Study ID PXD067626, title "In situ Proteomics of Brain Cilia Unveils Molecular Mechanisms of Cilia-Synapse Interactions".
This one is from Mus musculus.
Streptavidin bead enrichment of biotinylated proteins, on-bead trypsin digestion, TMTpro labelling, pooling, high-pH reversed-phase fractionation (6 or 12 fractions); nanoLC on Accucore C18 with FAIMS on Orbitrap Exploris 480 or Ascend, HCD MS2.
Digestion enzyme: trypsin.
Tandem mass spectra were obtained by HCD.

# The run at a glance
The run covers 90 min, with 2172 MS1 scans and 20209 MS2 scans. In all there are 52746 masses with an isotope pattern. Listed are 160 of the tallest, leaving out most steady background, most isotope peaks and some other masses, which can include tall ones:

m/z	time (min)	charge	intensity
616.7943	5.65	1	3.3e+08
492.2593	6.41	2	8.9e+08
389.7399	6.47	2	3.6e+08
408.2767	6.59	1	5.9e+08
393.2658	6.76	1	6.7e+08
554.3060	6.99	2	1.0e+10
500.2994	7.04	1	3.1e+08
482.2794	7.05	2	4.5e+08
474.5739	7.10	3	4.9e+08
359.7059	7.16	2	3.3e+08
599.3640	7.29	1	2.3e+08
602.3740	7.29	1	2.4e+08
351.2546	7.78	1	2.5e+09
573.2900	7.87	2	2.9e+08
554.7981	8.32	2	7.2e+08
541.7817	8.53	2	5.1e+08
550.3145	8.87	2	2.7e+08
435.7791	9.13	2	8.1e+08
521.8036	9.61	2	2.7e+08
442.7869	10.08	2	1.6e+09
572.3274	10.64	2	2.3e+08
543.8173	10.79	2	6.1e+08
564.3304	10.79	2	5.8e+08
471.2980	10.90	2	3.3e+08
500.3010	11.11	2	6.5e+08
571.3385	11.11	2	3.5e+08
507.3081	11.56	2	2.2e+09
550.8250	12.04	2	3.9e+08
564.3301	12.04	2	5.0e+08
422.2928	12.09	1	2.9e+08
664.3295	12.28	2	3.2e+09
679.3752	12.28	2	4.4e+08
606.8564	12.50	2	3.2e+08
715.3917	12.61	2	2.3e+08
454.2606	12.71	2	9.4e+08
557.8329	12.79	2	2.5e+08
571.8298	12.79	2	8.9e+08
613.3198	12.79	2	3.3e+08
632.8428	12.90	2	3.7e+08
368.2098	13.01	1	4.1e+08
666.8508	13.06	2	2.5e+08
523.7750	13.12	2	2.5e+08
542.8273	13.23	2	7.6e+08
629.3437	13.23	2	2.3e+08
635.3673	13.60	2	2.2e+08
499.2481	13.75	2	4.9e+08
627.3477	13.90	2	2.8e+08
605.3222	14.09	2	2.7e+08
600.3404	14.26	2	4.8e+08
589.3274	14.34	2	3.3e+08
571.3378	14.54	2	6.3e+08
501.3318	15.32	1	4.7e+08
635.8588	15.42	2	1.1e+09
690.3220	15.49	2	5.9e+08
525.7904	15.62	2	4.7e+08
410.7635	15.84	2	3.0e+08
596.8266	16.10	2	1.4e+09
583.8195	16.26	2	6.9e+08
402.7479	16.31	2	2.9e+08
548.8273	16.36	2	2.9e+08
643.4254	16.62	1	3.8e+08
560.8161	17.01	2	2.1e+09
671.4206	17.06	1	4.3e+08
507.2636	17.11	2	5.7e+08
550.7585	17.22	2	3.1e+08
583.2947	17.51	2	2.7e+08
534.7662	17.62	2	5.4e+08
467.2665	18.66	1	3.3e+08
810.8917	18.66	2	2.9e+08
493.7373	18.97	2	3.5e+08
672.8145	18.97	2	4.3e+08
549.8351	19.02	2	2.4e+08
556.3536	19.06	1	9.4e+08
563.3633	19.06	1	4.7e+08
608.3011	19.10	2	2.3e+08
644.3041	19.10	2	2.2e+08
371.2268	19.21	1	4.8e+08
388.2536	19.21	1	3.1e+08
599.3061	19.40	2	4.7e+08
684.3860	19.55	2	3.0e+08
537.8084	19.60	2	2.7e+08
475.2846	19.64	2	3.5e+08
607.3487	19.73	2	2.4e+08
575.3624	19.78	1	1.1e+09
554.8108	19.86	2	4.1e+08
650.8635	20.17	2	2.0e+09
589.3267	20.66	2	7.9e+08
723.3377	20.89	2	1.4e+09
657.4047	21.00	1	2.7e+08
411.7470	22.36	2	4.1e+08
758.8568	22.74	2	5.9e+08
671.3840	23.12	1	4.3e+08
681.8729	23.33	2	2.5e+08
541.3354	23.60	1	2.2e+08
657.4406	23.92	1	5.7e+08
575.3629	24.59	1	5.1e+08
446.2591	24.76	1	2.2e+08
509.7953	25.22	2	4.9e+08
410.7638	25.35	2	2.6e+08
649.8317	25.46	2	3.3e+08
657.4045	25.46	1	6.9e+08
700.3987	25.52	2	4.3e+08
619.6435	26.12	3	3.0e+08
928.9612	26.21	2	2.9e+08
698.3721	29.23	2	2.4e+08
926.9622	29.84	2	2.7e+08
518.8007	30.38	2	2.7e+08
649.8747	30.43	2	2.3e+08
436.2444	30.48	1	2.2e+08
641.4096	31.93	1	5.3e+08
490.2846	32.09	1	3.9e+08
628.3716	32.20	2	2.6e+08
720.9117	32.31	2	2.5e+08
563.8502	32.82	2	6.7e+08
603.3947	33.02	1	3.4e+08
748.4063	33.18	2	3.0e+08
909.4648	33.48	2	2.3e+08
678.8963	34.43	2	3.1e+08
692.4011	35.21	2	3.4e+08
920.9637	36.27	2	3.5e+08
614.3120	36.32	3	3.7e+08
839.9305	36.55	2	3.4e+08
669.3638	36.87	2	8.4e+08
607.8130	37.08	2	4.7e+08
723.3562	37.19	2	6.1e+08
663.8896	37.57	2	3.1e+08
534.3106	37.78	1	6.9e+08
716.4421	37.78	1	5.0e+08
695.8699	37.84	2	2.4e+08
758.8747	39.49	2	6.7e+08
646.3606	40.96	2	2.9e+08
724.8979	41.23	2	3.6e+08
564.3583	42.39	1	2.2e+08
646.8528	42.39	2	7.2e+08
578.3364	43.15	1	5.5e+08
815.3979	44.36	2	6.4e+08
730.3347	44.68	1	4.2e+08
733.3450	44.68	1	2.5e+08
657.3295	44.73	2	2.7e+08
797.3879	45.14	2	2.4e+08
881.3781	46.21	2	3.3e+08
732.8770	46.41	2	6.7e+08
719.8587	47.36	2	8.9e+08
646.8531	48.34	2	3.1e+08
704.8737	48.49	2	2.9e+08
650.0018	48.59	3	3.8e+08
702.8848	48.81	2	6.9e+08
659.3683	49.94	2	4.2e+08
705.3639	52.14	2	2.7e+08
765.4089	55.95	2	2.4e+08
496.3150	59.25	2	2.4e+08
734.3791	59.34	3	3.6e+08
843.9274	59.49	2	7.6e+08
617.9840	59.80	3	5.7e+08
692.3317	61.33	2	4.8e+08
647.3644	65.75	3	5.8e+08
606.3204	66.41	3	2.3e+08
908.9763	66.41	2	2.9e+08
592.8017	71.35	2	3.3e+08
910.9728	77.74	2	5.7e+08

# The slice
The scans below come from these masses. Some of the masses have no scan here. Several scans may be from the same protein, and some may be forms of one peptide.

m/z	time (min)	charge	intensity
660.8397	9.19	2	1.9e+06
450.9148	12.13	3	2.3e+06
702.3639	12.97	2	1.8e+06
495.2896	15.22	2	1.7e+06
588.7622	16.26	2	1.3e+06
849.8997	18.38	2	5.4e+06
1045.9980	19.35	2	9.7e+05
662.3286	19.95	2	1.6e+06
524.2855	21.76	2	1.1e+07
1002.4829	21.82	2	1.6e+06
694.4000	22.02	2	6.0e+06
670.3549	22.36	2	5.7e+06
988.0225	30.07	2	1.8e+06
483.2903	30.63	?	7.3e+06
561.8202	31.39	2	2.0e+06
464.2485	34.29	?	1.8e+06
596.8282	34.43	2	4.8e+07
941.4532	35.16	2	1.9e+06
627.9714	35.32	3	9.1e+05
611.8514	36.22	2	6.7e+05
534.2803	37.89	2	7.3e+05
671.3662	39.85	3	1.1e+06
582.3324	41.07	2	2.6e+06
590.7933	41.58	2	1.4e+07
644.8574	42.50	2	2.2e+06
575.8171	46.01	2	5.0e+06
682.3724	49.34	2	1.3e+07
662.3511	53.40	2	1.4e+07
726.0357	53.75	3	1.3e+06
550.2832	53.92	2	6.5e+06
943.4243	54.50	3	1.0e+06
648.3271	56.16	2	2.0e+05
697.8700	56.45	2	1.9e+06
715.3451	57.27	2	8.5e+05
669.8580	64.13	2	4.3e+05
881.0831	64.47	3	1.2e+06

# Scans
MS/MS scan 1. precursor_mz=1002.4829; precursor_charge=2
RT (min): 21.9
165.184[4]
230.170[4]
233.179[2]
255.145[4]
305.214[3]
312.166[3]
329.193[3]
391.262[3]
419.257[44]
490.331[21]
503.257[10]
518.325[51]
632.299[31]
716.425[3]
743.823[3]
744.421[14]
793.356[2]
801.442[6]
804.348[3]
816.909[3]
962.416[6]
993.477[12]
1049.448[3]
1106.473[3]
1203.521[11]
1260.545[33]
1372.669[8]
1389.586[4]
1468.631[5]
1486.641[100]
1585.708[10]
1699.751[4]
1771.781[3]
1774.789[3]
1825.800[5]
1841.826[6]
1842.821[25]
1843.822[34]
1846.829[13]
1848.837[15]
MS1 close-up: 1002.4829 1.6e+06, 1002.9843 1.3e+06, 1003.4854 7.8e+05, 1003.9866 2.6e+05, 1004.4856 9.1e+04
Assignments: y2-NH3 255.145 | cleaved tag 305.214 | y3-NH3 312.166 | y3 329.193 | a1 391.262 | b1 419.257 | a2 490.331 | y5 503.257 | b2 518.325 | y6 632.299 | a4 716.425 | y16^2 743.823 | b4 744.421 | y17^2 793.356 | b5 801.442 | y8 804.348 | y10 962.416 | precursor-H2O^2 993.477 | y11 1049.448 | y12 1106.473 | y13 1203.521 | y14 1260.545 | b12 1372.669 | y15 1389.586 | y16-H2O 1468.631 | y16 1486.641 | y17 1585.708
Interpretation: [+304.2071]-NVPEGPGSGTGDESSGPR [99%]
From: Spectrin beta chain (Sptbn2, Q68FG2)

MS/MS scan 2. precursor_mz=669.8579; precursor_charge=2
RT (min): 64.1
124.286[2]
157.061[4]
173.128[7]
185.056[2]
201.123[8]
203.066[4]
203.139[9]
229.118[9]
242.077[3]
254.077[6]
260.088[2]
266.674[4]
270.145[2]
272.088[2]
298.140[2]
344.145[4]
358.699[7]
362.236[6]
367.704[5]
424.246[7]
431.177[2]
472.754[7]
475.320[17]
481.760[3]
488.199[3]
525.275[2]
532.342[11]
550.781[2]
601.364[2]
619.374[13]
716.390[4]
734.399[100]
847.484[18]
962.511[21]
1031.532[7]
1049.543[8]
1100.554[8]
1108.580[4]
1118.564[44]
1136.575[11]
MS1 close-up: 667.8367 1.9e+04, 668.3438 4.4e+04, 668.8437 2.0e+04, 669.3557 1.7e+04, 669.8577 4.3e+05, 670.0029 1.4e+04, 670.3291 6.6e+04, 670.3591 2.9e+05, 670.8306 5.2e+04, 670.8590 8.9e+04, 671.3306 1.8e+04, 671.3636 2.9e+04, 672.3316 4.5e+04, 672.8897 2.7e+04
Assignments: int SL-CO 173.128 | int SD-H2O 185.056 | int SL 201.123 | int SD 203.066 | y2 203.139 | int DL 229.118 | int GSD-H2O 242.077 | int GSD 260.088 | int DLD 344.145 | b1 362.236 | int SDLD 431.177 | b2 475.320 | b3 532.342 | b4-H2O 601.364 | b4 619.374 | b5-H2O 716.390 | b5 734.399 | b6 847.484 | b7 962.511 | b8-H2O 1031.532 | b8 1049.543 | a9 1108.580 | b9-H2O 1118.564 | b9 1136.575
Interpretation: [+304.2071]-GLGSDLDSSLA [99%]
From: Clathrin coat assembly protein AP180 (Snap91, Q61548)

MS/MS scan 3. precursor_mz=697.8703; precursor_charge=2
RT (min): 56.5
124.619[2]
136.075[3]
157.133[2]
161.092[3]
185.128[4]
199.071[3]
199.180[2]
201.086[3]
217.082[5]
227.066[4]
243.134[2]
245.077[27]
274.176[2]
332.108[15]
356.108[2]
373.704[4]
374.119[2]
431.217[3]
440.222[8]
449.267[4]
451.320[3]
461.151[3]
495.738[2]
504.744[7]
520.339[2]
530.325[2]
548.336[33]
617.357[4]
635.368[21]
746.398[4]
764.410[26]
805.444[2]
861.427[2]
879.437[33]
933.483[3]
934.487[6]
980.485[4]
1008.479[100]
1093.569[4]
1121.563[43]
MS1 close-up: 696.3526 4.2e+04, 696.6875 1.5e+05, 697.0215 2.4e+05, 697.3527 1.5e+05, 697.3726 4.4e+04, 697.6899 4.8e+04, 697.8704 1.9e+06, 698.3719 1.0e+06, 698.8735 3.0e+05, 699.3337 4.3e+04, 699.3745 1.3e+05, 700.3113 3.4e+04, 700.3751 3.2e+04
Assignments: int IA-CO 157.133 | y2 161.092 | int IA 185.128 | int SE-H2O 199.071 | int SE 217.082 | int ED-H2O 227.066 | int EL 243.134 | int ED 245.077 | y3 274.176 | int SED 332.108 | int EDE-H2O 356.108 | int EDE 374.119 | b2 449.267 | int SEDE 461.151 | a3 520.339 | b3-H2O 530.325 | b3 548.336 | b4-H2O 617.357 | b4 635.368 | b5-H2O 746.398 | b5 764.410 | b6-H2O 861.427 | b6 879.437 | a7 980.485 | b7 1008.479 | a8 1093.569 | b8 1121.563
Interpretation: [+304.2071]-GSVSEDELIAA [99%]
From: Reticulon-1 (Rtn1, Q8K0T0)

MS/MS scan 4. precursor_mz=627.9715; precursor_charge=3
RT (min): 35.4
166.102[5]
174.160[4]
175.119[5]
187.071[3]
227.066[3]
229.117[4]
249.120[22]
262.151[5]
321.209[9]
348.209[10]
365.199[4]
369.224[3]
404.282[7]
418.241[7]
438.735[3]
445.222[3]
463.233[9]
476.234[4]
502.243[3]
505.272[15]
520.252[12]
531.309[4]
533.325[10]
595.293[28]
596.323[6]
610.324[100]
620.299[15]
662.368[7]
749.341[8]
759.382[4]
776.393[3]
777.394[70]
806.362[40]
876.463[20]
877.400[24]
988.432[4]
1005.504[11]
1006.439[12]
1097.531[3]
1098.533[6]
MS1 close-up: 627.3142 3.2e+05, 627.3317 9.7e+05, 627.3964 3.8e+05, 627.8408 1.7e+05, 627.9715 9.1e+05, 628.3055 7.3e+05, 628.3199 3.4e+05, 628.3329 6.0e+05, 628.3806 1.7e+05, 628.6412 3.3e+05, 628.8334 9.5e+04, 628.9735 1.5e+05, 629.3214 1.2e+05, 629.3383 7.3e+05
Assignments: y1 175.119 | int GE 187.071 | int VE 229.117 | y2 262.151 | b1 404.282 | y4 418.241 | y5 505.272 | b2 533.325 | y6 620.299 | b3 662.368 | y7 749.341 | b4-H2O 759.382 | b4 777.394 | y8 806.362 | b5 876.463 | y9 877.400 | y10-H2O 988.432 | b6 1005.504 | y10 1006.439
Interpretation: [+304.2071]-VEEDVEAGEDSGVSR [99%]
From: Isoform 2 of 1-phosphatidylinositol 4,5-bisphosphate phosphodiesterase eta-2 (Plch2, A2AP18-2) (or a close relative)

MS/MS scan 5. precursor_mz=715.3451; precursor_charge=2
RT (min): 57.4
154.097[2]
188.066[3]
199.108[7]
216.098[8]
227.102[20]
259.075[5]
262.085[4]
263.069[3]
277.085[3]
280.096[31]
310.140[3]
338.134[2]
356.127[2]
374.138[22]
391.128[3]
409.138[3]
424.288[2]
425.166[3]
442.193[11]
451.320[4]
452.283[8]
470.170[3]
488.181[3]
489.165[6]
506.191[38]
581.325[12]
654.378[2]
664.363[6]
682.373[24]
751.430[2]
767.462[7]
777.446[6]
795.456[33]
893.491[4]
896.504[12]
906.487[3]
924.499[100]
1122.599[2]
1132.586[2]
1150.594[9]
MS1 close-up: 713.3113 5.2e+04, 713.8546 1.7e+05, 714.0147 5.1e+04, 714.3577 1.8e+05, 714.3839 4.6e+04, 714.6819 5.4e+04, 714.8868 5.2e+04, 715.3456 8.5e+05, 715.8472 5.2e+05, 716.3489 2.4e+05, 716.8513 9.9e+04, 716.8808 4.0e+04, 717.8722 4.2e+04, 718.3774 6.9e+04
Assignments: int EP-CO 199.108 | y2-CH4SO 216.098 | int EP 227.102 | int EM[+15.9949]-H2O 259.075 | y2-H2O 262.085 | y2-NH3 263.069 | int EM[+15.9949] 277.085 | y2 280.096 | int PEM[+15.9949]-H2O 356.127 | int PEM[+15.9949] 374.138 | y3-H2O 391.128 | y3 409.138 | a1 424.288 | y4-CH4SO 442.193 | b1 452.283 | y4-H2O 488.181 | y4-NH3 489.165 | y4 506.191 | b2 581.325 | a3 654.378 | b3-H2O 664.363 | b3 682.373 | a4 767.462 | b4-H2O 777.446 | b4 795.456 | a5 896.504 | b5-H2O 906.487 | b5 924.499 | a7 1122.599 | b7-H2O 1132.586 | b7 1150.594
Interpretation: [+304.2071]-FETLEPEM[+15.9949]N [99%]
From: Spectrin beta chain (Sptbn2, Q68FG2)

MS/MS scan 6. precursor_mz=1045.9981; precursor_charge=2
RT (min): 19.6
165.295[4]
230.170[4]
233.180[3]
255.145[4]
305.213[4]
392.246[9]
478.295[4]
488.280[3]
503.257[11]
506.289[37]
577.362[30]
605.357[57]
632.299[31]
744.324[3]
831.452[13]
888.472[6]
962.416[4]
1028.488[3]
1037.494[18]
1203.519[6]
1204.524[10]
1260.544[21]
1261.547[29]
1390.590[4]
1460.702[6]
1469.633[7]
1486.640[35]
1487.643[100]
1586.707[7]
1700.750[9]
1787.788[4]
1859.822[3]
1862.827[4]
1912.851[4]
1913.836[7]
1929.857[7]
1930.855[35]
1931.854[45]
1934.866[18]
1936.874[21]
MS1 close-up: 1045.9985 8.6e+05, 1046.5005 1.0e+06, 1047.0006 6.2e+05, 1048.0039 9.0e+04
Relative to scan 1, this peptide measures about 87.03 Da heavier. Recurring here: scan 1's y5, y6, y10, y13, y14 and y16. Shifted by that mass: scan 1's b1 to 506.289 (b2 here), b2 to 605.357 (b3 here), b4 to 831.452 (b5 here), b5 to 888.472 (b6 here).
Assignments: y2-NH3 255.145 | cleaved tag 305.213 | b1 392.246 | a2 478.295 | b2-H2O 488.280 | y5 503.257 | b2 506.289 | a3 577.362 | b3 605.357 | y6 632.299 | b5 831.452 | b6 888.472 | y10 962.416 | precursor-NH3^2 1037.494 | y13 1203.519 | y14 1260.544 | y14 iso1 1261.547 | y16 1486.640
Interpretation: [+304.2071]-SNVPEGPGSGTGDESSGPR [90%]
From: Spectrin beta chain (Sptbn2, Q68FG2)

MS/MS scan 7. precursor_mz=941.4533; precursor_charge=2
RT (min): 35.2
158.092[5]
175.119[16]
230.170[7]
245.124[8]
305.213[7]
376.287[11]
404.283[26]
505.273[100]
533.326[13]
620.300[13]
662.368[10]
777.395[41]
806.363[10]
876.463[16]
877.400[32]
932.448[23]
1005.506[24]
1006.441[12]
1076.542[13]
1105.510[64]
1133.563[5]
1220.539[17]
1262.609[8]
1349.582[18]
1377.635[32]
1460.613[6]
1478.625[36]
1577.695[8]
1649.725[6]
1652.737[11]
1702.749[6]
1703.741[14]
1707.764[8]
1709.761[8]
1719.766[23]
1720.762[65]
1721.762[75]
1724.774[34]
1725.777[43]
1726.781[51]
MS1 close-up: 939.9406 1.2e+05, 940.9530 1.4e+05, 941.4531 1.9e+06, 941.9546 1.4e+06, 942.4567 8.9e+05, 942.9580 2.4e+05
The same neutral mass as scan 4, in a different charge state and at about the same time. Recurring here: that scan's b5, b6, y1, y5, y6, y8, y9 and y10.
Assignments: y1-NH3 158.092 | y1 175.119 | y2-NH3 245.124 | cleaved tag 305.213 | a1 376.287 | b1 404.283 | y5 505.273 | b2 533.326 | y6 620.300 | b3 662.368 | b4 777.395 | y8 806.363 | b5 876.463 | y9 877.400 | precursor-H2O^2 932.448 | b6 1005.506 | y10 1006.441 | b7 1076.542 | y11 1105.510 | b8 1133.563 | y12 1220.539 | b9 1262.609 | y13 1349.582 | b10 1377.635 | y14-H2O 1460.613 | y14 1478.625
Interpretation: [+304.2071]-VEEDVEAGEDSGVSR [99%]
From: Isoform 2 of 1-phosphatidylinositol 4,5-bisphosphate phosphodiesterase eta-2 (Plch2, A2AP18-2) (or a close relative)

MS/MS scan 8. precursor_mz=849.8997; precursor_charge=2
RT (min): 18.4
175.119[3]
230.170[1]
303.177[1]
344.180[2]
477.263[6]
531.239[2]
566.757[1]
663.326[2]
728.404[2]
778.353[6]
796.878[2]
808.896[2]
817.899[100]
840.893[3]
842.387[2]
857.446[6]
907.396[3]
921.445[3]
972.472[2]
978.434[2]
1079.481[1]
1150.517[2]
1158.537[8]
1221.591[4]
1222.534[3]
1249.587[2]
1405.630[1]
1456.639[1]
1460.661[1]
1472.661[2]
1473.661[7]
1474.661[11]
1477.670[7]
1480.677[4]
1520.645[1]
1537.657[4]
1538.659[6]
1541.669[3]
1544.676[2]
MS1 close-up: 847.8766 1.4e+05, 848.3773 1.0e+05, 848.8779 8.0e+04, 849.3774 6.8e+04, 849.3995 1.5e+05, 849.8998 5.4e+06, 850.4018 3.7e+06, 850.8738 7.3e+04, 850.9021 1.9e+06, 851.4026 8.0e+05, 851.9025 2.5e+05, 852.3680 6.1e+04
Assignments: y1 175.119 | y3 303.177 | b2 477.263 | b4 663.326 | y8-CH4SO 728.404 | b5 778.353 | precursor-CH4SO^2 817.899 | precursor-H2O^2 840.893 | y9-CH4SO 857.446 | b6 907.396 | y9 921.445 | y10-CH4SO 972.472 | b7 978.434 | b8 1079.481 | b9 1150.517 | y12-CH4SO 1158.537 | a10 1221.591 | y12 1222.534 | b10 1249.587
Interpretation: [+304.2071]-GDGEDEATAVM[+15.9949]GAR [99%]
From: Reticulon-1 (Rtn1, Q8K0T0)

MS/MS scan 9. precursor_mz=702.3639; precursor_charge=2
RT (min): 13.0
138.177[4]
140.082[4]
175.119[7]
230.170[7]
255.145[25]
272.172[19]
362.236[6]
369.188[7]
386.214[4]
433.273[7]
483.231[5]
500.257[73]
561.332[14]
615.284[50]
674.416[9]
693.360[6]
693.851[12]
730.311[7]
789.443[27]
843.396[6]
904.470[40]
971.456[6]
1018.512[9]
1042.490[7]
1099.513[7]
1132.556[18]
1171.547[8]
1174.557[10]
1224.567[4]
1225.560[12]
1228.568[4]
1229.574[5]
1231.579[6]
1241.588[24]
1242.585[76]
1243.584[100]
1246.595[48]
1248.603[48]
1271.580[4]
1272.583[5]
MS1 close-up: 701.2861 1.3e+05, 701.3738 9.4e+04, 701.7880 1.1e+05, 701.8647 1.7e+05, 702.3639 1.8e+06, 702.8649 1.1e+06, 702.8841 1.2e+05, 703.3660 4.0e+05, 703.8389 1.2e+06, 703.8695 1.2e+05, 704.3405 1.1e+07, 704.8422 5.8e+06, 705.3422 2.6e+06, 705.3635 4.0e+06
Assignments: y1 175.119 | y2-NH3 255.145 | y2 272.172 | b1 362.236 | y3-NH3 369.188 | y3 386.214 | b2 433.273 | y4-NH3 483.231 | y4 500.257 | b3 561.332 | y5 615.284 | b4 674.416 | precursor-H2O^2 693.360 | precursor-NH3^2 693.851 | y6 730.311 | b5 789.443 | y7 843.396 | b6 904.470 | y8 971.456 | b7 1018.512 | y9 1042.490 | b8 1132.556
Interpretation: [+304.2071]-GAQIDDNNPR [99%]
From: Dihydropyrimidinase-related protein 1 (Crmp1, P97427)

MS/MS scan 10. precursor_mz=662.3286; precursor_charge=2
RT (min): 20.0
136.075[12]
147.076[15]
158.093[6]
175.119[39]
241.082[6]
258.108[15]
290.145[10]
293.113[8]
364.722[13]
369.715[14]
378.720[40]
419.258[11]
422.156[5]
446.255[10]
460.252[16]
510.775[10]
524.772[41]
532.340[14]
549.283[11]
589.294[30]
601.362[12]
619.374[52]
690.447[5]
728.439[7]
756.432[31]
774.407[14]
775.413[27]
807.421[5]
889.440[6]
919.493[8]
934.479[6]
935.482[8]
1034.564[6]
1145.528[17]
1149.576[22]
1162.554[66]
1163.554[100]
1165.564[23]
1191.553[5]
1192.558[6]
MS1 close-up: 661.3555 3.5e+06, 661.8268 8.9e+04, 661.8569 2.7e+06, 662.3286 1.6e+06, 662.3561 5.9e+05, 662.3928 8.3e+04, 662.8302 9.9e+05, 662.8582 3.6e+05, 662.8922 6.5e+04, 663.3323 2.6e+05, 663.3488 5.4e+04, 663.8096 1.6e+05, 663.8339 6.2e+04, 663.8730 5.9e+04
Assignments: imm Y 136.075 | y1 147.076 | y2-H2O 258.108 | int YE 293.113 | b4-H2O^2 369.715 | b4^2 378.720 | b1 419.258 | int YEE 422.156 | b5^2 460.252 | b6^2 524.772 | b2 532.340 | b7^2 589.294 | b3-H2O 601.362 | b3 619.374 | a4 728.439 | b4 756.432 | b5 919.493
Interpretation: [+304.2071]-NISHYEEQ [99%]
From: cAMP-dependent protein kinase type II-alpha regulatory subunit (Prkar2a, P12367)

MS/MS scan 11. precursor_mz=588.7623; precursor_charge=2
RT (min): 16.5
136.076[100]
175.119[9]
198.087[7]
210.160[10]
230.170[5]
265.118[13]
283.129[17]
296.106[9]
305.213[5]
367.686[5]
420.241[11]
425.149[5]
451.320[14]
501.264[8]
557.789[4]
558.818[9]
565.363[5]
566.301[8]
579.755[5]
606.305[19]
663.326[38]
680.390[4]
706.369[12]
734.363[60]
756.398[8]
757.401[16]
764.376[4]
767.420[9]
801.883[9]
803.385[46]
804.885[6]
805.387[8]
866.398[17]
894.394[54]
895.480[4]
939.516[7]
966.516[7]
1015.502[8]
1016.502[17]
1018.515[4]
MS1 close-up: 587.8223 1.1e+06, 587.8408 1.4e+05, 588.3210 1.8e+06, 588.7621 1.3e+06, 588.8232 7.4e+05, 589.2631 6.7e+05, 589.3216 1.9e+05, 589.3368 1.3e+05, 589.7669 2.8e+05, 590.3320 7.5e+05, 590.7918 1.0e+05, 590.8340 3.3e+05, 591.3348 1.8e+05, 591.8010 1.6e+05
Assignments: imm Y 136.076 | y2-H2O 265.118 | y2 283.129 | cleaved tag 305.213 | b1 420.241 | y3-H2O 425.149 | precursor-H2O^2 579.755 | b3 606.305 | b4 663.326 | a5 706.369 | b5 734.363 | a6 866.398 | b6 894.394
Interpretation: [+304.2071]-DGEGAC[+57.0215]YT [98%]
From: Reticulon-1 (Rtn1, Q8K0T0)

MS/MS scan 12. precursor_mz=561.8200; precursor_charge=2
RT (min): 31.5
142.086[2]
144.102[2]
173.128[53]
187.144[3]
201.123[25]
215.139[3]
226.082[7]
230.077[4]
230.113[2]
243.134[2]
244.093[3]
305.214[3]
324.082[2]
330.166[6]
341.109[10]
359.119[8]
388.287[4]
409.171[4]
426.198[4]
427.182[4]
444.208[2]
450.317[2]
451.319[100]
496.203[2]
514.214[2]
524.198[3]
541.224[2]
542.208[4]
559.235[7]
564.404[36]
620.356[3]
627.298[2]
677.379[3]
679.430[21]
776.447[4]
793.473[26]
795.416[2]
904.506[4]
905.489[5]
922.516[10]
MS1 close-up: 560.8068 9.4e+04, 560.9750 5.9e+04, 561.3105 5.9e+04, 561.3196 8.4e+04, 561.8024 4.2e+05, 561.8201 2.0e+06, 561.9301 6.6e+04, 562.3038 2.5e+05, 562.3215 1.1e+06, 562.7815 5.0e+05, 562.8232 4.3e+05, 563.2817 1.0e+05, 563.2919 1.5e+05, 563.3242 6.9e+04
Assignments: a2 173.128 | b2 201.123 | int EN-H2O 226.082 | int ND 230.077 | int EN 244.093 | cleaved tag 305.214 | b3 330.166 | int END-H2O 341.109 | int END 359.119 | b4-H2O 426.198 | b4-NH3 427.182 | b4 444.208 | y1 451.319 | b5-H2O 541.224 | b5-NH3 542.208 | b5 559.235 | y2 564.404 | y3 679.430 | y4-NH3 776.447 | y4 793.473 | y5-H2O 904.506 | y5-NH3 905.489 | y5 922.516
Interpretation: VTENDLK[+304.2071] [98%]
From: Predicted gene 5591 (Gm5591, Q8CDK1)

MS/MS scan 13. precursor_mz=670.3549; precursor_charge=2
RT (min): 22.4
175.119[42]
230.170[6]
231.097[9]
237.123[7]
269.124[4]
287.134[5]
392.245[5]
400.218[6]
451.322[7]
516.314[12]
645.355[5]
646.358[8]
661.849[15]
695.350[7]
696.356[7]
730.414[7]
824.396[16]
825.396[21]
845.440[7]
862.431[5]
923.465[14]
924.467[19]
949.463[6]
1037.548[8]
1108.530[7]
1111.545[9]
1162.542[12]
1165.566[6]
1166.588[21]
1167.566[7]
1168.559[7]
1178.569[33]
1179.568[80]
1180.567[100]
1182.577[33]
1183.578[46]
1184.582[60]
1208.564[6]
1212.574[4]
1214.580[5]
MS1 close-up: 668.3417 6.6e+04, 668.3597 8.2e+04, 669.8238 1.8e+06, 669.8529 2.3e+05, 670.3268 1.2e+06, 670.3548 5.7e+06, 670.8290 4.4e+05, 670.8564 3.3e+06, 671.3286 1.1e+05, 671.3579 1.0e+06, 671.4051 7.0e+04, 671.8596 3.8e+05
Assignments: y1 175.119 | y2-NH3 287.134 | b1 392.245 | y3-NH3 400.218 | y4 516.314 | y5 645.355 | precursor-NH3^2 661.849 | b4 695.350 | b5 824.396 | b6 923.465
Interpretation: [+304.2071]-SSSEEVLER [99%]
From: Sodium/hydrogen exchanger 7 (Slc9a7, Q8BLV3)

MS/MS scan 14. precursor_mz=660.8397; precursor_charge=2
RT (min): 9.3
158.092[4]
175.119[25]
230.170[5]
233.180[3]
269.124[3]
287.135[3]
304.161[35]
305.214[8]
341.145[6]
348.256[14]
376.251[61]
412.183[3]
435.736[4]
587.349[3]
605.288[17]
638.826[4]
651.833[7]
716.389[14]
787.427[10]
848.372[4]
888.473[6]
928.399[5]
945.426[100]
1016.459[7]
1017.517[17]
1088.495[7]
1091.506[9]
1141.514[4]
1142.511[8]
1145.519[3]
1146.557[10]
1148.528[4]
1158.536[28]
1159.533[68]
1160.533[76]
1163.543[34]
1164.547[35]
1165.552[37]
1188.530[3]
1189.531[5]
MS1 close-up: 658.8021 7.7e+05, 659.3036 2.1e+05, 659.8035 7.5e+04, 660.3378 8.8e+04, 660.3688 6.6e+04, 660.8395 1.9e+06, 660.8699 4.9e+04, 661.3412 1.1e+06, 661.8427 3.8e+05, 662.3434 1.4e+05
Assignments: y1-NH3 158.092 | y1 175.119 | y2-NH3 287.135 | y2 304.161 | cleaved tag 305.214 | int PGGE 341.145 | a1 348.256 | b1 376.251 | int PGGEA 412.183 | b4 587.349 | y5 605.288 | precursor-H2O^2 651.833 | b5 716.389 | b6 787.427 | y8 848.372 | b7 888.473 | y9-NH3 928.399 | y9 945.426 | b8 1017.517 | b9 1146.557
Interpretation: [+304.2071]-APGGEATEER [99%]
From: Isoform 2 of 1-phosphatidylinositol 4,5-bisphosphate phosphodiesterase eta-2 (Plch2, A2AP18-2) (or a close relative)

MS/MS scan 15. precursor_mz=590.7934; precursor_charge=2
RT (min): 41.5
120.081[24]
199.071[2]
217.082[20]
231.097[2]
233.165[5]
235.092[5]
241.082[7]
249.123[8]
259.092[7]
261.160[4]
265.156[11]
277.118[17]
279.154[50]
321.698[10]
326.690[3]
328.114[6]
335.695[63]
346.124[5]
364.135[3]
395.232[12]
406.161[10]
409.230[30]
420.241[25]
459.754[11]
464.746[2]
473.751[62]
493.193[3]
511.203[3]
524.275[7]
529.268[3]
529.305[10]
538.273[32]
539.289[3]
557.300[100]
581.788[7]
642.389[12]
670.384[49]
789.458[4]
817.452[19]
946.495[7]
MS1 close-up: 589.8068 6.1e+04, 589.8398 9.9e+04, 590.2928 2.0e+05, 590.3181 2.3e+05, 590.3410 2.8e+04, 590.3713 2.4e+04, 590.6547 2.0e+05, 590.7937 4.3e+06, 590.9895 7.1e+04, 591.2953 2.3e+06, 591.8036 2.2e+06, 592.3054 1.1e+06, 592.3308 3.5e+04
Assignments: imm F 120.081 | y2-H2O 217.082 | int EE-CO 231.097 | int LF-CO 233.165 | y2 235.092 | int EE-H2O 241.082 | int FE-CO 249.123 | int EE 259.092 | int LF 261.160 | int FE 277.118 | y3-H2O 346.124 | y3 364.135 | int FEE 406.161 | b4^2 409.230 | b1 420.241 | b5-H2O^2 464.746 | b5^2 473.751 | y4-H2O 493.193 | y4 511.203 | b6-H2O^2 529.268 | a2 529.305 | b6^2 538.273 | b2-H2O 539.289 | b2 557.300 | precursor-H2O^2 581.788 | a3 642.389 | b3 670.384 | a4 789.458 | b4 817.452 | b5 946.495
Interpretation: [+304.2071]-DHLFEES [99%]
From: Reticulon-1 (Rtn1, Q8K0T0)

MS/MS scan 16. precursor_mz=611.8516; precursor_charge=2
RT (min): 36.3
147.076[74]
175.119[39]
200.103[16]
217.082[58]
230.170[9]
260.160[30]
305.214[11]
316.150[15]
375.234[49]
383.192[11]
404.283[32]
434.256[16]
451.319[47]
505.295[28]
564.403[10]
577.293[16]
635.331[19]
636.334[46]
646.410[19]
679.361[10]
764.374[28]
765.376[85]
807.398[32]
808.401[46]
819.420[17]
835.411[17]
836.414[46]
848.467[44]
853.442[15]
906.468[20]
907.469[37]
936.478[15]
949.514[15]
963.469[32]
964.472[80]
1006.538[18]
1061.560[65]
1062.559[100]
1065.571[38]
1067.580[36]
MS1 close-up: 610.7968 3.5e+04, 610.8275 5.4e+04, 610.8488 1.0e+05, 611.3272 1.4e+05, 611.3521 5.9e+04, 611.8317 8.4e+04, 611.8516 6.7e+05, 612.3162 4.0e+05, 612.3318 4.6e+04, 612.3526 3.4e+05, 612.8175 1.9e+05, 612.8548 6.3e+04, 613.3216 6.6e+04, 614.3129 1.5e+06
Assignments: y1 175.119 | cleaved tag 305.214 | y3 375.234 | b1 404.283 | y5 577.293 | b3 646.410 | y7 819.420 | b5 848.467 | b6 949.514
Interpretation: [+304.2071]-VLESDTVR [95%]
From: ATP-binding cassette sub-family F member 3 (Abcf3, Q8K268)

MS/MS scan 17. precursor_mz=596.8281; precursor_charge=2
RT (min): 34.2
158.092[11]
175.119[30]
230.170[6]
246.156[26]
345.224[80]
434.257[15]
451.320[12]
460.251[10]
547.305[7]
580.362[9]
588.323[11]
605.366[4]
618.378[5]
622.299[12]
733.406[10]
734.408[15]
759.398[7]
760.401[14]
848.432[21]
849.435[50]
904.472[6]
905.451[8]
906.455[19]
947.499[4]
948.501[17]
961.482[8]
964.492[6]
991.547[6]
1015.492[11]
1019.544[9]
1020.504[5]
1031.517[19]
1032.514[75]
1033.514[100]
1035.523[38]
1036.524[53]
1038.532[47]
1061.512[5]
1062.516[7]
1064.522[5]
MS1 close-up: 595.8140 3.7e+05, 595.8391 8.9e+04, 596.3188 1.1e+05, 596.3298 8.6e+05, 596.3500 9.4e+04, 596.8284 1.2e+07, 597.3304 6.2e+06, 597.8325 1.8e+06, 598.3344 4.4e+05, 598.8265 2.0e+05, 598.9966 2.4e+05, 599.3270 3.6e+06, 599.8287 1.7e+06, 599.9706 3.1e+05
Assignments: y1-NH3 158.092 | y1 175.119 | y3 345.224 | b1 434.257 | y4 460.251 | b4 733.406 | y7 759.398 | b5 848.432 | b6 905.451
Interpretation: [+304.2071]-ELGEDGLR [98%]
From: Aldehyde dehydrogenase X, mitochondrial (Aldh1b1, Q9CZS1)

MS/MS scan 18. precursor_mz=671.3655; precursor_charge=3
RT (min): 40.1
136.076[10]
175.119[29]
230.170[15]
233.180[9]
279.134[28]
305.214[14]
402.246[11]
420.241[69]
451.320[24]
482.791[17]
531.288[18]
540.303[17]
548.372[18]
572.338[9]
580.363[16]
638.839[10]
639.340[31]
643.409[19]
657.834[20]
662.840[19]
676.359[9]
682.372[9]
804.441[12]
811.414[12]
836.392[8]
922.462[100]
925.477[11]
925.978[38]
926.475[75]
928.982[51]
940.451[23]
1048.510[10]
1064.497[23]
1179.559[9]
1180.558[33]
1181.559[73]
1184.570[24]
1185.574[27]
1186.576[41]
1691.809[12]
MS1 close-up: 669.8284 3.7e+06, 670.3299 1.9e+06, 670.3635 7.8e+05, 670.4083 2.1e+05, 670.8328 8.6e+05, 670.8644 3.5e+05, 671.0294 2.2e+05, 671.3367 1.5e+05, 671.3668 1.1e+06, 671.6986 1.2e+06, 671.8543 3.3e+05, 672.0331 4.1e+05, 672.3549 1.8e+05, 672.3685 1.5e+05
Assignments: cleaved tag 305.214 | y1 451.320 | y5^2 482.791 | y6^2 540.303 | y2 580.363 | b4 804.441 | b6 1048.510
Interpretation: [+304.2071]-LQEEEDREVEK[+304.2071] [90%]
From: Ras association domain-containing protein 2 (Rassf2, Q8BMS9)

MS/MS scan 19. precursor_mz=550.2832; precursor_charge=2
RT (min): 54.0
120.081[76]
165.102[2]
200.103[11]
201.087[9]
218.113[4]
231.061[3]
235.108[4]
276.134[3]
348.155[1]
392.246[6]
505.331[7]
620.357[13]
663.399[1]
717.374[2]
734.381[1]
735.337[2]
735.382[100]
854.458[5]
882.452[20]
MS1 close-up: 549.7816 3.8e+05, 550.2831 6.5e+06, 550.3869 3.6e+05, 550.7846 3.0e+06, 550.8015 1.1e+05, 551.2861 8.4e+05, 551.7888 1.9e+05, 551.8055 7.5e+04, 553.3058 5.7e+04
Assignments: imm F 120.081 | y2-H2O 200.103 | y2-NH3 201.087 | y2 218.113 | int DD 231.061 | int FQ 276.134 | y3-NH3 348.155 | b1 392.246 | b2 505.331 | b3 620.357 | b4-H2O 717.374 | b4 735.382 | a5 854.458 | b5 882.452
Interpretation: [+304.2071]-SLDDFQA [98%]
From: Spectrin beta chain (Sptbn2, Q68FG2)

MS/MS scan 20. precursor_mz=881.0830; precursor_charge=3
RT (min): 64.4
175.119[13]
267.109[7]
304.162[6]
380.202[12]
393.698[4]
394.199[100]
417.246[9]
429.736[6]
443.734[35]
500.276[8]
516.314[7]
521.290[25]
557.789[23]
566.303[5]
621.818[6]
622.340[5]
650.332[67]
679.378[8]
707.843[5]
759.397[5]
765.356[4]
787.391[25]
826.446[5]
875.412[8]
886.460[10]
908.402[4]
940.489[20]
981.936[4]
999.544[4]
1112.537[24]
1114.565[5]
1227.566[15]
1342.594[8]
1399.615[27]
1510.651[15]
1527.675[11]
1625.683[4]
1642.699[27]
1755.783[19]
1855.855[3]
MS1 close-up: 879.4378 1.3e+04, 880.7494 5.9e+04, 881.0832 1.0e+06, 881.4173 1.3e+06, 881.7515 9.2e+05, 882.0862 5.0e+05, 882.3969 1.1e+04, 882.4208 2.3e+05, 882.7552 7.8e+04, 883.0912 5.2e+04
Assignments: y1 175.119 | int EH 267.109 | y2 304.162 | b4^2 394.199 | y3 417.246 | b5^2 443.734 | b6^2 500.276 | y4 516.314 | b2 521.290 | b7^2 557.789 | b8^2 621.818 | a3 622.340 | b3 650.332 | y5 679.378 | b10^2 707.843 | a4 759.397 | b11^2 765.356 | b4 787.391 | y6 826.446 | precursor-NH3^3 875.412 | b5 886.460 | b14^2 908.402 | y7 940.489 | b15^2 981.936 | b6 999.544 | y9 1112.537 | b7 1114.565 | y10 1227.566 | y11 1342.594 | y12 1399.615 | y13-NH3 1510.651 | y13 1527.675 | y14-NH3 1625.683 | y14 1642.699 | y15 1755.783
Interpretation: [+304.2071]-TDEHVIDQGDDGDNFYVIER [99%]
From: cAMP-dependent protein kinase type II-alpha regulatory subunit (Prkar2a, P12367)

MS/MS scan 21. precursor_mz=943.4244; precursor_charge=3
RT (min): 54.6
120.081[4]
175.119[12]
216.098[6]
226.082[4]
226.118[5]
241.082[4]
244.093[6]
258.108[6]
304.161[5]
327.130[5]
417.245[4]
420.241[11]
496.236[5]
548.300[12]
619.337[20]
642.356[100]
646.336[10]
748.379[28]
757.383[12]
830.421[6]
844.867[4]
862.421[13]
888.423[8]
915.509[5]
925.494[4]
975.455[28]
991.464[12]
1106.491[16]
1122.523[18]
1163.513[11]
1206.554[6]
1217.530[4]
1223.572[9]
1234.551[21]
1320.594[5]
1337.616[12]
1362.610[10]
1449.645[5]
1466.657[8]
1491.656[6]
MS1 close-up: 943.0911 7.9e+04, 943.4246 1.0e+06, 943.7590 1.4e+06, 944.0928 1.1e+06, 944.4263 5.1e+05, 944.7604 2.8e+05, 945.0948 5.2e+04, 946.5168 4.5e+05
Assignments: imm F 120.081 | y1 175.119 | int NT 216.098 | int EN-H2O 226.082 | int PQ 226.118 | int EN 244.093 | int QE 258.108 | y2 304.161 | y3 417.245 | b1 420.241 | b2 548.300 | b3 619.337 | y5 642.356 | b4 748.379 | y6 757.383 | b5 862.421 | y7 888.423 | y8 975.455 | b6 991.464 | b7 1106.491 | y9 1122.523 | b8 1163.513 | y10-NH3 1206.554 | b9-NH3 1217.530 | y10 1223.572 | b9 1234.551 | y11-NH3 1320.594 | y11 1337.616 | b10 1362.610 | y12 1466.657 | b11 1491.656
Interpretation: [+304.2071]-DQAENEDGAQENTFSMDPQLER [99%]
From: Dynamin-2 (Dnm2, P39054)

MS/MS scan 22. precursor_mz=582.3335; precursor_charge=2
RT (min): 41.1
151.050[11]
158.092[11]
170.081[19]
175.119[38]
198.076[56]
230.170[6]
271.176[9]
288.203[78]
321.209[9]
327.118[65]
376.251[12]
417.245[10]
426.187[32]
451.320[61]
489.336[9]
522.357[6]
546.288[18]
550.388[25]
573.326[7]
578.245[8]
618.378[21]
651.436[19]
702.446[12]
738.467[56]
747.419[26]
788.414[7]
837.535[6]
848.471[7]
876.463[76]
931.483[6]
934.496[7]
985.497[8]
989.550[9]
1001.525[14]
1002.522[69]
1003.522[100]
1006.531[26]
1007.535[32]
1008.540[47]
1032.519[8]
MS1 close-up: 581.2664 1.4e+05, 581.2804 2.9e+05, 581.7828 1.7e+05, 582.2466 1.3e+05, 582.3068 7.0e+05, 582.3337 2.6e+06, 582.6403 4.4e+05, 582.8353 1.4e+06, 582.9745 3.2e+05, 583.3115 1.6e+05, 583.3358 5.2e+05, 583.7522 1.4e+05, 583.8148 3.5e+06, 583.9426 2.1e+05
Assignments: y1-NH3 158.092 | y1 175.119 | y2-NH3 271.176 | y2 288.203 | b1 376.251 | y3 417.245 | b2 489.336 | y4 546.288 | precursor-H2O^2 573.326 | b3 618.378 | b4 747.419 | y6 788.414 | a5 848.471 | b5 876.463 | b6 989.550
Interpretation: [+304.2071]-ALEEEIR [99%]
From: Spectrin beta chain (Sptbn2, Q68FG2)

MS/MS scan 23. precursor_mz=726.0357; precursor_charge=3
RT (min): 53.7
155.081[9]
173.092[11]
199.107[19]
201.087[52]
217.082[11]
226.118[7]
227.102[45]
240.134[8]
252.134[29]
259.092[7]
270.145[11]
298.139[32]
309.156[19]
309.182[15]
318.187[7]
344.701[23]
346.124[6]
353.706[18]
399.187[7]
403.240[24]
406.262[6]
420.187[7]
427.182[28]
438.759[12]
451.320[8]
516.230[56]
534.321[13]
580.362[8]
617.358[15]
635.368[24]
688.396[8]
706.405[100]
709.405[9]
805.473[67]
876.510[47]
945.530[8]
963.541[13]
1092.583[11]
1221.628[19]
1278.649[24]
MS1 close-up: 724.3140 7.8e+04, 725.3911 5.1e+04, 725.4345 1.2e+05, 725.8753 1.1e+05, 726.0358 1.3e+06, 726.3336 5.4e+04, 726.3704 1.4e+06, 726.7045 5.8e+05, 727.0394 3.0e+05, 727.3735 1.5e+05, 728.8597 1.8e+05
Assignments: int GP 155.081 | int TA 173.092 | int PE-CO 199.107 | y2-H2O 201.087 | int SE 217.082 | int GPA 226.118 | int PE 227.102 | int PAT-H2O 252.134 | int EE 259.092 | int PAT 270.145 | int PEA 298.139 | int SEE 346.124 | b1 406.262 | int PEAE 427.182 | y5 516.230 | b2 534.321 | b3-H2O 617.358 | b3 635.368 | b4-H2O 688.396 | b4 706.405 | b5 805.473 | b6 876.510 | b7-H2O 945.530 | b7 963.541 | b8 1092.583 | b9 1221.628 | b10 1278.649
Interpretation: [+304.2071]-TQTAVASEEGPATLPEAEA [99%]
From: Spectrin beta chain (Sptbn2, Q68FG2)

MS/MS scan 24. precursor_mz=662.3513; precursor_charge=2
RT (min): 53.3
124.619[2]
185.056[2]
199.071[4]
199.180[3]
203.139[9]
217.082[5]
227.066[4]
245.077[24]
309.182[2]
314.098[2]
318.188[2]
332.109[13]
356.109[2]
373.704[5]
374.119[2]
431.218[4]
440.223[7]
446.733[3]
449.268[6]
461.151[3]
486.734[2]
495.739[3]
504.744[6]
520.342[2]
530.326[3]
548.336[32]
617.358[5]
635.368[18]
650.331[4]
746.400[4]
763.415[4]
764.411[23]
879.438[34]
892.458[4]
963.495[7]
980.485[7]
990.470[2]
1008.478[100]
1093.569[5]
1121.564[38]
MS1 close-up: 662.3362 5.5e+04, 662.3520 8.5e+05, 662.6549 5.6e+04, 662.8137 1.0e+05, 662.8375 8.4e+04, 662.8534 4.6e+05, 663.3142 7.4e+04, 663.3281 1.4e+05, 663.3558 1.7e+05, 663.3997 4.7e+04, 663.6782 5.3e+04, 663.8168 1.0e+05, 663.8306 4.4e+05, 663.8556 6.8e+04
Compared with scan 3, the neutral mass is about 71.04 Da lighter. Shared peaks include that scan's b2, b3, b4, b5, b6, b7 and b8. Shifted by that mass: that scan's y3 to 203.139 (y2 here).
Assignments: int SE-H2O 199.071 | y2 203.139 | int SE 217.082 | int ED-H2O 227.066 | int ED 245.077 | int SED-H2O 314.098 | int SED 332.109 | int EDE-H2O 356.109 | int EDE 374.119 | b2 449.268 | int SEDE 461.151 | a3 520.342 | b3-H2O 530.326 | b3 548.336 | b4-H2O 617.358 | b4 635.368 | b5-H2O 746.400 | b5 764.411 | b6 879.438 | a7 980.485 | b7-H2O 990.470 | b7 1008.478 | a8 1093.569 | b8 1121.564
Interpretation: [+304.2071]-GSVSEDELIA [99%]
From: Reticulon-1 (Rtn1, Q8K0T0)

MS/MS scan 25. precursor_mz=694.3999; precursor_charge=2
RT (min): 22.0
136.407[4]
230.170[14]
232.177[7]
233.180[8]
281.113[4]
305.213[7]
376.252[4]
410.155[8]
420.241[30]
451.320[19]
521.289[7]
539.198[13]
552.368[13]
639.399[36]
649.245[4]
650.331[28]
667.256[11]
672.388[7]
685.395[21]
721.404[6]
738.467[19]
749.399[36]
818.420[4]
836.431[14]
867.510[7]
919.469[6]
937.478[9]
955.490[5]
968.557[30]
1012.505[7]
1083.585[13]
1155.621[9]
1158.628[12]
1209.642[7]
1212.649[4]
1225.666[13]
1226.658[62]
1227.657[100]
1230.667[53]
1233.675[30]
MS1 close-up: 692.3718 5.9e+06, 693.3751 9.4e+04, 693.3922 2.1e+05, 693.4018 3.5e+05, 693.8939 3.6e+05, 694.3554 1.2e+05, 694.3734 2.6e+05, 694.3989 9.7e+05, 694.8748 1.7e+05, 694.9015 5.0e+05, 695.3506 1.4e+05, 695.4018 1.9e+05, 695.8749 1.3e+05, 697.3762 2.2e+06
Assignments: cleaved tag 305.213 | b1 420.241 | y1 451.320 | b2 521.289 | y2 552.368 | y3 639.399 | b3 650.331 | precursor-H2O^2 685.395 | a4 721.404 | y4 738.467 | b4 749.399 | b5-H2O 818.420 | b5 836.431 | y5 867.510 | b6-H2O 919.469 | b6 937.478 | y6 968.557
Interpretation: [+304.2071]-DTEVSTK[+304.2071] [99%]
From: Reticulon-1 (Rtn1, Q8K0T0)

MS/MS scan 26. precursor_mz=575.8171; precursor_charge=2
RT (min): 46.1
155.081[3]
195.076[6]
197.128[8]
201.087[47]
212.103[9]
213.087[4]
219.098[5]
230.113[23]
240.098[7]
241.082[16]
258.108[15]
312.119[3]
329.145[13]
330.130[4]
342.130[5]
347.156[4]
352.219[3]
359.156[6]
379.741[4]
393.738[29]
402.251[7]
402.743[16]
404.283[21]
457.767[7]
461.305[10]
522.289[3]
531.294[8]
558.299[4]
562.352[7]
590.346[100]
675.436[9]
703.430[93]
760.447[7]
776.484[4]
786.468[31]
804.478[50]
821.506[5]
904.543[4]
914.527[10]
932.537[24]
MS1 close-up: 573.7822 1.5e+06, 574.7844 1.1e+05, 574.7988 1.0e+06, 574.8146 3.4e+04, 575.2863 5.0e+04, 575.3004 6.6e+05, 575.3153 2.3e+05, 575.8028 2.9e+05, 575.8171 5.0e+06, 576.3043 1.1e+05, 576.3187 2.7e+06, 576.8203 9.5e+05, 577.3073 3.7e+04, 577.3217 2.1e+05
Assignments: y2-H2O 201.087 | int TQ-H2O 212.103 | y2 219.098 | int TQ 230.113 | int QE-H2O 240.098 | int QE 258.108 | y3-H2O 329.145 | y3-NH3 330.130 | y3 347.156 | int TQE 359.156 | b1 404.283 | b2 461.305 | a3 562.352 | b3 590.346 | a4 675.436 | b4 703.430 | a5 776.484 | b5-H2O 786.468 | b5 804.478 | a6 904.543 | b6-H2O 914.527 | b6 932.537
Interpretation: [+304.2071]-VGELTQEA [99%]
From: Spectrin beta chain (Sptbn2, Q68FG2)

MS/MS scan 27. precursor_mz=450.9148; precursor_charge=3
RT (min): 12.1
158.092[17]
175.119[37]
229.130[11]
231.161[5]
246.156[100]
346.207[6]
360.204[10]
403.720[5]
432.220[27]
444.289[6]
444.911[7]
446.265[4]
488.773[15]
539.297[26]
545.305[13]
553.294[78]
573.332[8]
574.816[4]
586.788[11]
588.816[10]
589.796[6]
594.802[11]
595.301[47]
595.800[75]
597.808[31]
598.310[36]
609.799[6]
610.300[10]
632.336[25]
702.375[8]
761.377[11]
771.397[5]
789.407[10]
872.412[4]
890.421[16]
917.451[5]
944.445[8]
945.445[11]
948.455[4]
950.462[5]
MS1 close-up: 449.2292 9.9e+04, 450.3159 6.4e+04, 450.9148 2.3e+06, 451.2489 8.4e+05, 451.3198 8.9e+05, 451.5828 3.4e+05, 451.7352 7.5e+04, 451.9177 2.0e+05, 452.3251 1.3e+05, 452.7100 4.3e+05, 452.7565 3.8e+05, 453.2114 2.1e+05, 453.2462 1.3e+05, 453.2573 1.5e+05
Assignments: y1-NH3 158.092 | y1 175.119 | y2-NH3 229.130 | b1^2 231.161 | y2 246.156 | b3^2 360.204 | b4^2 403.720 | y4 432.220 | precursor-H2O^3 444.911 | b6^2 488.773 | y5 545.305 | b7^2 553.294 | b2-NH3 573.332 | b8^2 588.816 | y6 632.336 | b3-NH3 702.375 | y7 761.377 | b4-NH3 789.407 | y8-H2O 872.412 | y8 890.421
Interpretation: [+304.2071]-REESLGEAR [99%]
From: Spectrin beta chain (Sptbn2, Q68FG2)

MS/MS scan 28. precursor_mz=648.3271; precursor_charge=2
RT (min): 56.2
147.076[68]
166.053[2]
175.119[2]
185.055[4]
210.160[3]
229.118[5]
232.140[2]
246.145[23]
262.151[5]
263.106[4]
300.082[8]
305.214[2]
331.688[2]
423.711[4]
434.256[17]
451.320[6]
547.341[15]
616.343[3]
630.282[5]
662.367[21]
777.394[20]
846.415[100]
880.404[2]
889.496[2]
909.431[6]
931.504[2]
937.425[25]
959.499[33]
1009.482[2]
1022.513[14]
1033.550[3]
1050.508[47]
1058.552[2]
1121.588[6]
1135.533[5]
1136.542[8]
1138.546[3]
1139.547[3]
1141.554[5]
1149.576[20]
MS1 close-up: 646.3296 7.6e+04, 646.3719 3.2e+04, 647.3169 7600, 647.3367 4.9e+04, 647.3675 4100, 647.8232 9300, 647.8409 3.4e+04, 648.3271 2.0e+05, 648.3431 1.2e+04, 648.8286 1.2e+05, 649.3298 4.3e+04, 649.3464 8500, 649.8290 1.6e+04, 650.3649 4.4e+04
Assignments: y1 147.076 | y2-NH3 229.118 | y2 246.145 | cleaved tag 305.214 | b1 434.256 | b2 547.341 | b3 662.367 | b4 777.394 | a5 909.431 | b5 937.425 | a6 1022.513 | b6 1050.508 | a7 1121.588 | b7 1149.576
Interpretation: [+304.2071]-EIDDC[+57.0215]LVQ [99%]
From: Receptor expression-enhancing protein 1 (Reep1, Q8BGH4)

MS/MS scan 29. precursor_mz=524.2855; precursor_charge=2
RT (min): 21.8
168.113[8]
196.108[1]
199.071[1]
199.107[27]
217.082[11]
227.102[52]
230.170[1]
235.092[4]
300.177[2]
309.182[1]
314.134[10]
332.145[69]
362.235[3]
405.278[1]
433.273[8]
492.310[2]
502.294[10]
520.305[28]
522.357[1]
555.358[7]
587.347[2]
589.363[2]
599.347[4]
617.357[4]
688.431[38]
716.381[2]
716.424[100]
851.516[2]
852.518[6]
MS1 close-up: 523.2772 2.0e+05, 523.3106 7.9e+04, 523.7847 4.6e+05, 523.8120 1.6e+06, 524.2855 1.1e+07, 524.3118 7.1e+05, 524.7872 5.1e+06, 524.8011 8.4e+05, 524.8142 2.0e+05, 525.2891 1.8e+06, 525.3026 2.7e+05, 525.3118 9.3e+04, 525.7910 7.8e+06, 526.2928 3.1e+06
Assignments: int PE-CO 199.107 | y2-H2O 217.082 | int PE 227.102 | y2 235.092 | y3-H2O 314.134 | y3 332.145 | b1 362.235 | a2 405.278 | b2 433.273 | a3 492.310 | b3-H2O 502.294 | b3 520.305 | a4 589.363 | b4-H2O 599.347 | b4 617.357 | a5 688.431 | b5 716.424
Interpretation: [+304.2071]-GASPVPES [99%]
From: Clathrin coat assembly protein AP180 (Snap91, Q61548)

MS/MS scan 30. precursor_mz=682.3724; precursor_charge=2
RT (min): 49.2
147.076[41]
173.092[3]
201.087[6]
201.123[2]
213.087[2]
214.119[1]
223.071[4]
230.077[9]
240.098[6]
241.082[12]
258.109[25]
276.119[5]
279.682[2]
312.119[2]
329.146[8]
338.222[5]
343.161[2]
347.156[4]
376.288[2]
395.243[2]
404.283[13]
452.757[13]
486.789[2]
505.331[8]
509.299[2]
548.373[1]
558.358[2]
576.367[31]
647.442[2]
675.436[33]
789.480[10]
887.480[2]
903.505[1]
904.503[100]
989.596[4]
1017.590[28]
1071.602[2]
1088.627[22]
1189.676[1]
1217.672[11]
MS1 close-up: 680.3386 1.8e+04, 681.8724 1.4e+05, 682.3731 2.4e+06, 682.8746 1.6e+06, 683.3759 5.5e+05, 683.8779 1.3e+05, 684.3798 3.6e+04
Assignments: y1 147.076 | int TA 173.092 | int AE 201.087 | int VN 214.119 | int ND 230.077 | y2-H2O 258.109 | y2 276.119 | y3-H2O 329.146 | int NDI 343.161 | y3 347.156 | a1 376.288 | b1 404.283 | b2 505.331 | a3 548.373 | b3-H2O 558.358 | b3 576.367 | a4 647.442 | b4 675.436 | b5 789.480 | b6-NH3 887.480 | b6 904.503 | a7 989.596 | b7 1017.590 | b8-NH3 1071.602 | b8 1088.627 | a9 1189.676 | b9 1217.672
Interpretation: [+304.2071]-VTAVNDIAEQ [99%]
From: Spectrin beta chain (Sptbn2, Q68FG2)

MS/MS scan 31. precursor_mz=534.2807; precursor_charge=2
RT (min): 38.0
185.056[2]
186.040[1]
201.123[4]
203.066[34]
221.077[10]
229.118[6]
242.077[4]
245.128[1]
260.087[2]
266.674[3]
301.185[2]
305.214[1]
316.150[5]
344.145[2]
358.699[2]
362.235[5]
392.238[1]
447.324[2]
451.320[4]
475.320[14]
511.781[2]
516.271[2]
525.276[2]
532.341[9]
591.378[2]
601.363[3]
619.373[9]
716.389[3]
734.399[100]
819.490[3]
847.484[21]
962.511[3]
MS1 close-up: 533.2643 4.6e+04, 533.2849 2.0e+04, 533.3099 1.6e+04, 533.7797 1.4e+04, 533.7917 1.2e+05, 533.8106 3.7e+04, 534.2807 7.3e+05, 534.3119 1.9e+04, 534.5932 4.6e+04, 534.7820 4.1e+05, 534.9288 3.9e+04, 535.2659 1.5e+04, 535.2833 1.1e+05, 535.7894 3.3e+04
Compared with scan 2, this peptide measures about 271.15 Da lighter. Shared peaks include scan 2's b1, b2, b3, b4, b5, b6 and b7.
Assignments: int DL-CO 201.123 | y2-H2O 203.066 | y2 221.077 | int DL 229.118 | int GSD-H2O 242.077 | int GSD 260.087 | cleaved tag 305.214 | y3-H2O 316.150 | int DLD 344.145 | b1 362.235 | a2 447.324 | b2 475.320 | precursor-H2O^2 525.276 | b3 532.341 | a4 591.378 | b4-H2O 601.363 | b4 619.373 | b5-H2O 716.389 | b5 734.399 | a6 819.490 | b6 847.484 | b7 962.511
Interpretation: [+304.2071]-GLGSDLDS [99%]
From: Clathrin coat assembly protein AP180 (Snap91, Q61548)

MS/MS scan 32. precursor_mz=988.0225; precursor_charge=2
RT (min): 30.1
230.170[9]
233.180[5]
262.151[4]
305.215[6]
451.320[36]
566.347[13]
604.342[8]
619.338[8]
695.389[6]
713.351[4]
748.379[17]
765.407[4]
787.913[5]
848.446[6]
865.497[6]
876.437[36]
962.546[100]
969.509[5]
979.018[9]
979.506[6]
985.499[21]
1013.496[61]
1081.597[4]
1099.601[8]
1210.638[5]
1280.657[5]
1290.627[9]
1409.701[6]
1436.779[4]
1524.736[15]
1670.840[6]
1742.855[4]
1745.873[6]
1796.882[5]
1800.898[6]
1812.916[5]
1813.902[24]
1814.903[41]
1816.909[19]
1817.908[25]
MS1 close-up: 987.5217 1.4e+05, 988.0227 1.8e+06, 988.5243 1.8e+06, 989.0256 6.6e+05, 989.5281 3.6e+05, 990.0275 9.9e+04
Assignments: cleaved tag 305.215 | y1 451.320 | y2 566.347 | b3 619.338 | y3 695.389 | b4 748.379 | a5 848.446 | y5 865.497 | b5 876.437 | y6 962.546 | precursor-H2O^2 979.018 | precursor-NH3^2 979.506 | a6 985.499 | b6 1013.496 | y7-H2O 1081.597 | y7 1099.601 | y8-NH3 1210.638 | b9 1280.657 | b10 1409.701 | b11 1524.736
Interpretation: [+304.2071]-GQEEQHPGLEDK[+304.2071] [99%]
From: Reticulon-1 (Rtn1, Q8K0T0)

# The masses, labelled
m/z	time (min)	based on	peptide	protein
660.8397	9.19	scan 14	[+304.2071]-APGGEATEER	Plch2 (or a close relative)
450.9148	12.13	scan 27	[+304.2071]-REESLGEAR	Sptbn2
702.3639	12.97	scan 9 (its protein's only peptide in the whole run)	[+304.2071]-GAQIDDNNPR	Crmp1 (rests on one peptide)
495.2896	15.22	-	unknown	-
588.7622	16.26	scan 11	[+304.2071]-DGEGAC[+57.0215]YT	Rtn1
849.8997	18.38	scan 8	[+304.2071]-GDGEDEATAVM[+15.9949]GAR	Rtn1
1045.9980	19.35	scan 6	[+304.2071]-SNVPEGPGSGTGDESSGPR	Sptbn2
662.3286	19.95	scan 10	[+304.2071]-NISHYEEQ	Prkar2a
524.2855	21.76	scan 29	[+304.2071]-GASPVPES	Snap91
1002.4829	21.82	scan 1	[+304.2071]-NVPEGPGSGTGDESSGPR	Sptbn2
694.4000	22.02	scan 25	[+304.2071]-DTEVSTK[+304.2071]	Rtn1
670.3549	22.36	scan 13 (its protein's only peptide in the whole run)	[+304.2071]-SSSEEVLER	Slc9a7 (rests on one peptide)
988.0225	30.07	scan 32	[+304.2071]-GQEEQHPGLEDK[+304.2071]	Rtn1
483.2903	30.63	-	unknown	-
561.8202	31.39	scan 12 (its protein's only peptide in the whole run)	VTENDLK[+304.2071]	Predicted gene 5591 (Q8CDK1) (rests on one peptide)
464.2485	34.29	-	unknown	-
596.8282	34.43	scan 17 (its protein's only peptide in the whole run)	[+304.2071]-ELGEDGLR	Aldh1b1 (rests on one peptide)
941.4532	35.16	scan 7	[+304.2071]-VEEDVEAGEDSGVSR	Plch2 (or a close relative)
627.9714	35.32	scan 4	[+304.2071]-VEEDVEAGEDSGVSR	Plch2 (or a close relative)
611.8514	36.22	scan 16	[+304.2071]-VLESDTVR	Abcf3
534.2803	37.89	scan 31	[+304.2071]-GLGSDLDS	Snap91
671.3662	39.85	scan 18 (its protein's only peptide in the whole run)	[+304.2071]-LQEEEDREVEK[+304.2071]	Rassf2 (rests on one peptide)
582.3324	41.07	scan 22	[+304.2071]-ALEEEIR	Sptbn2
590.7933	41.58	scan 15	[+304.2071]-DHLFEES	Rtn1
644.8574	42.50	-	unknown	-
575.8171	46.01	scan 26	[+304.2071]-VGELTQEA	Sptbn2
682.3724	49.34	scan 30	[+304.2071]-VTAVNDIAEQ	Sptbn2
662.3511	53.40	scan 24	[+304.2071]-GSVSEDELIA	Rtn1
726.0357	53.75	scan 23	[+304.2071]-TQTAVASEEGPATLPEAEA	Sptbn2
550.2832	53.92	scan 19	[+304.2071]-SLDDFQA	Sptbn2
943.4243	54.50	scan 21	[+304.2071]-DQAENEDGAQENTFSMDPQLER	Dnm2
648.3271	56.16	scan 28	[+304.2071]-EIDDC[+57.0215]LVQ	Reep1
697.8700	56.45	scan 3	[+304.2071]-GSVSEDELIAA	Rtn1
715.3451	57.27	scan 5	[+304.2071]-FETLEPEM[+15.9949]N	Sptbn2
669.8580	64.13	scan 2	[+304.2071]-GLGSDLDSSLA	Snap91
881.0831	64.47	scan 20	[+304.2071]-TDEHVIDQGDDGDNFYVIER	Prkar2a

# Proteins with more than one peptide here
- Scans 1, 5, 6, 19, 22, 23, 26, 27 and 30: 9 peptides of Spectrin beta chain (Sptbn2, Q68FG2). These scans cover residues 791-797, 894-902, 908-917, 1015-1022, 1057-1065, 1073-1079, 1084-1102 and 2161-2179 of its 2388 residues.
- Scans 2, 29 and 31: 3 peptides of Clathrin coat assembly protein AP180 (Snap91, Q61548). These scans cover residues 598-605 and 750-760 of its 901 residues.
- Scans 3, 8, 11, 15, 24, 25 and 32: 7 peptides of Reticulon-1 (Rtn1, Q8K0T0). These scans cover residues 26-39, 99-106, 207-218, 226-232, 252-258 and 349-359 of its 780 residues.
- Scans 4, 7 and 14: 2 peptides of Isoform 2 of 1-phosphatidylinositol 4,5-bisphosphate phosphodiesterase eta-2 (Plch2, A2AP18-2). These scans cover residues 637-651 and 1070-1079 of its 1238 residues. Each could also come from a close relative.
- Scans 10 and 20: 2 peptides of cAMP-dependent protein kinase type II-alpha regulatory subunit (Prkar2a, P12367). These scans cover residues 159-178 and 378-385 of its 401 residues.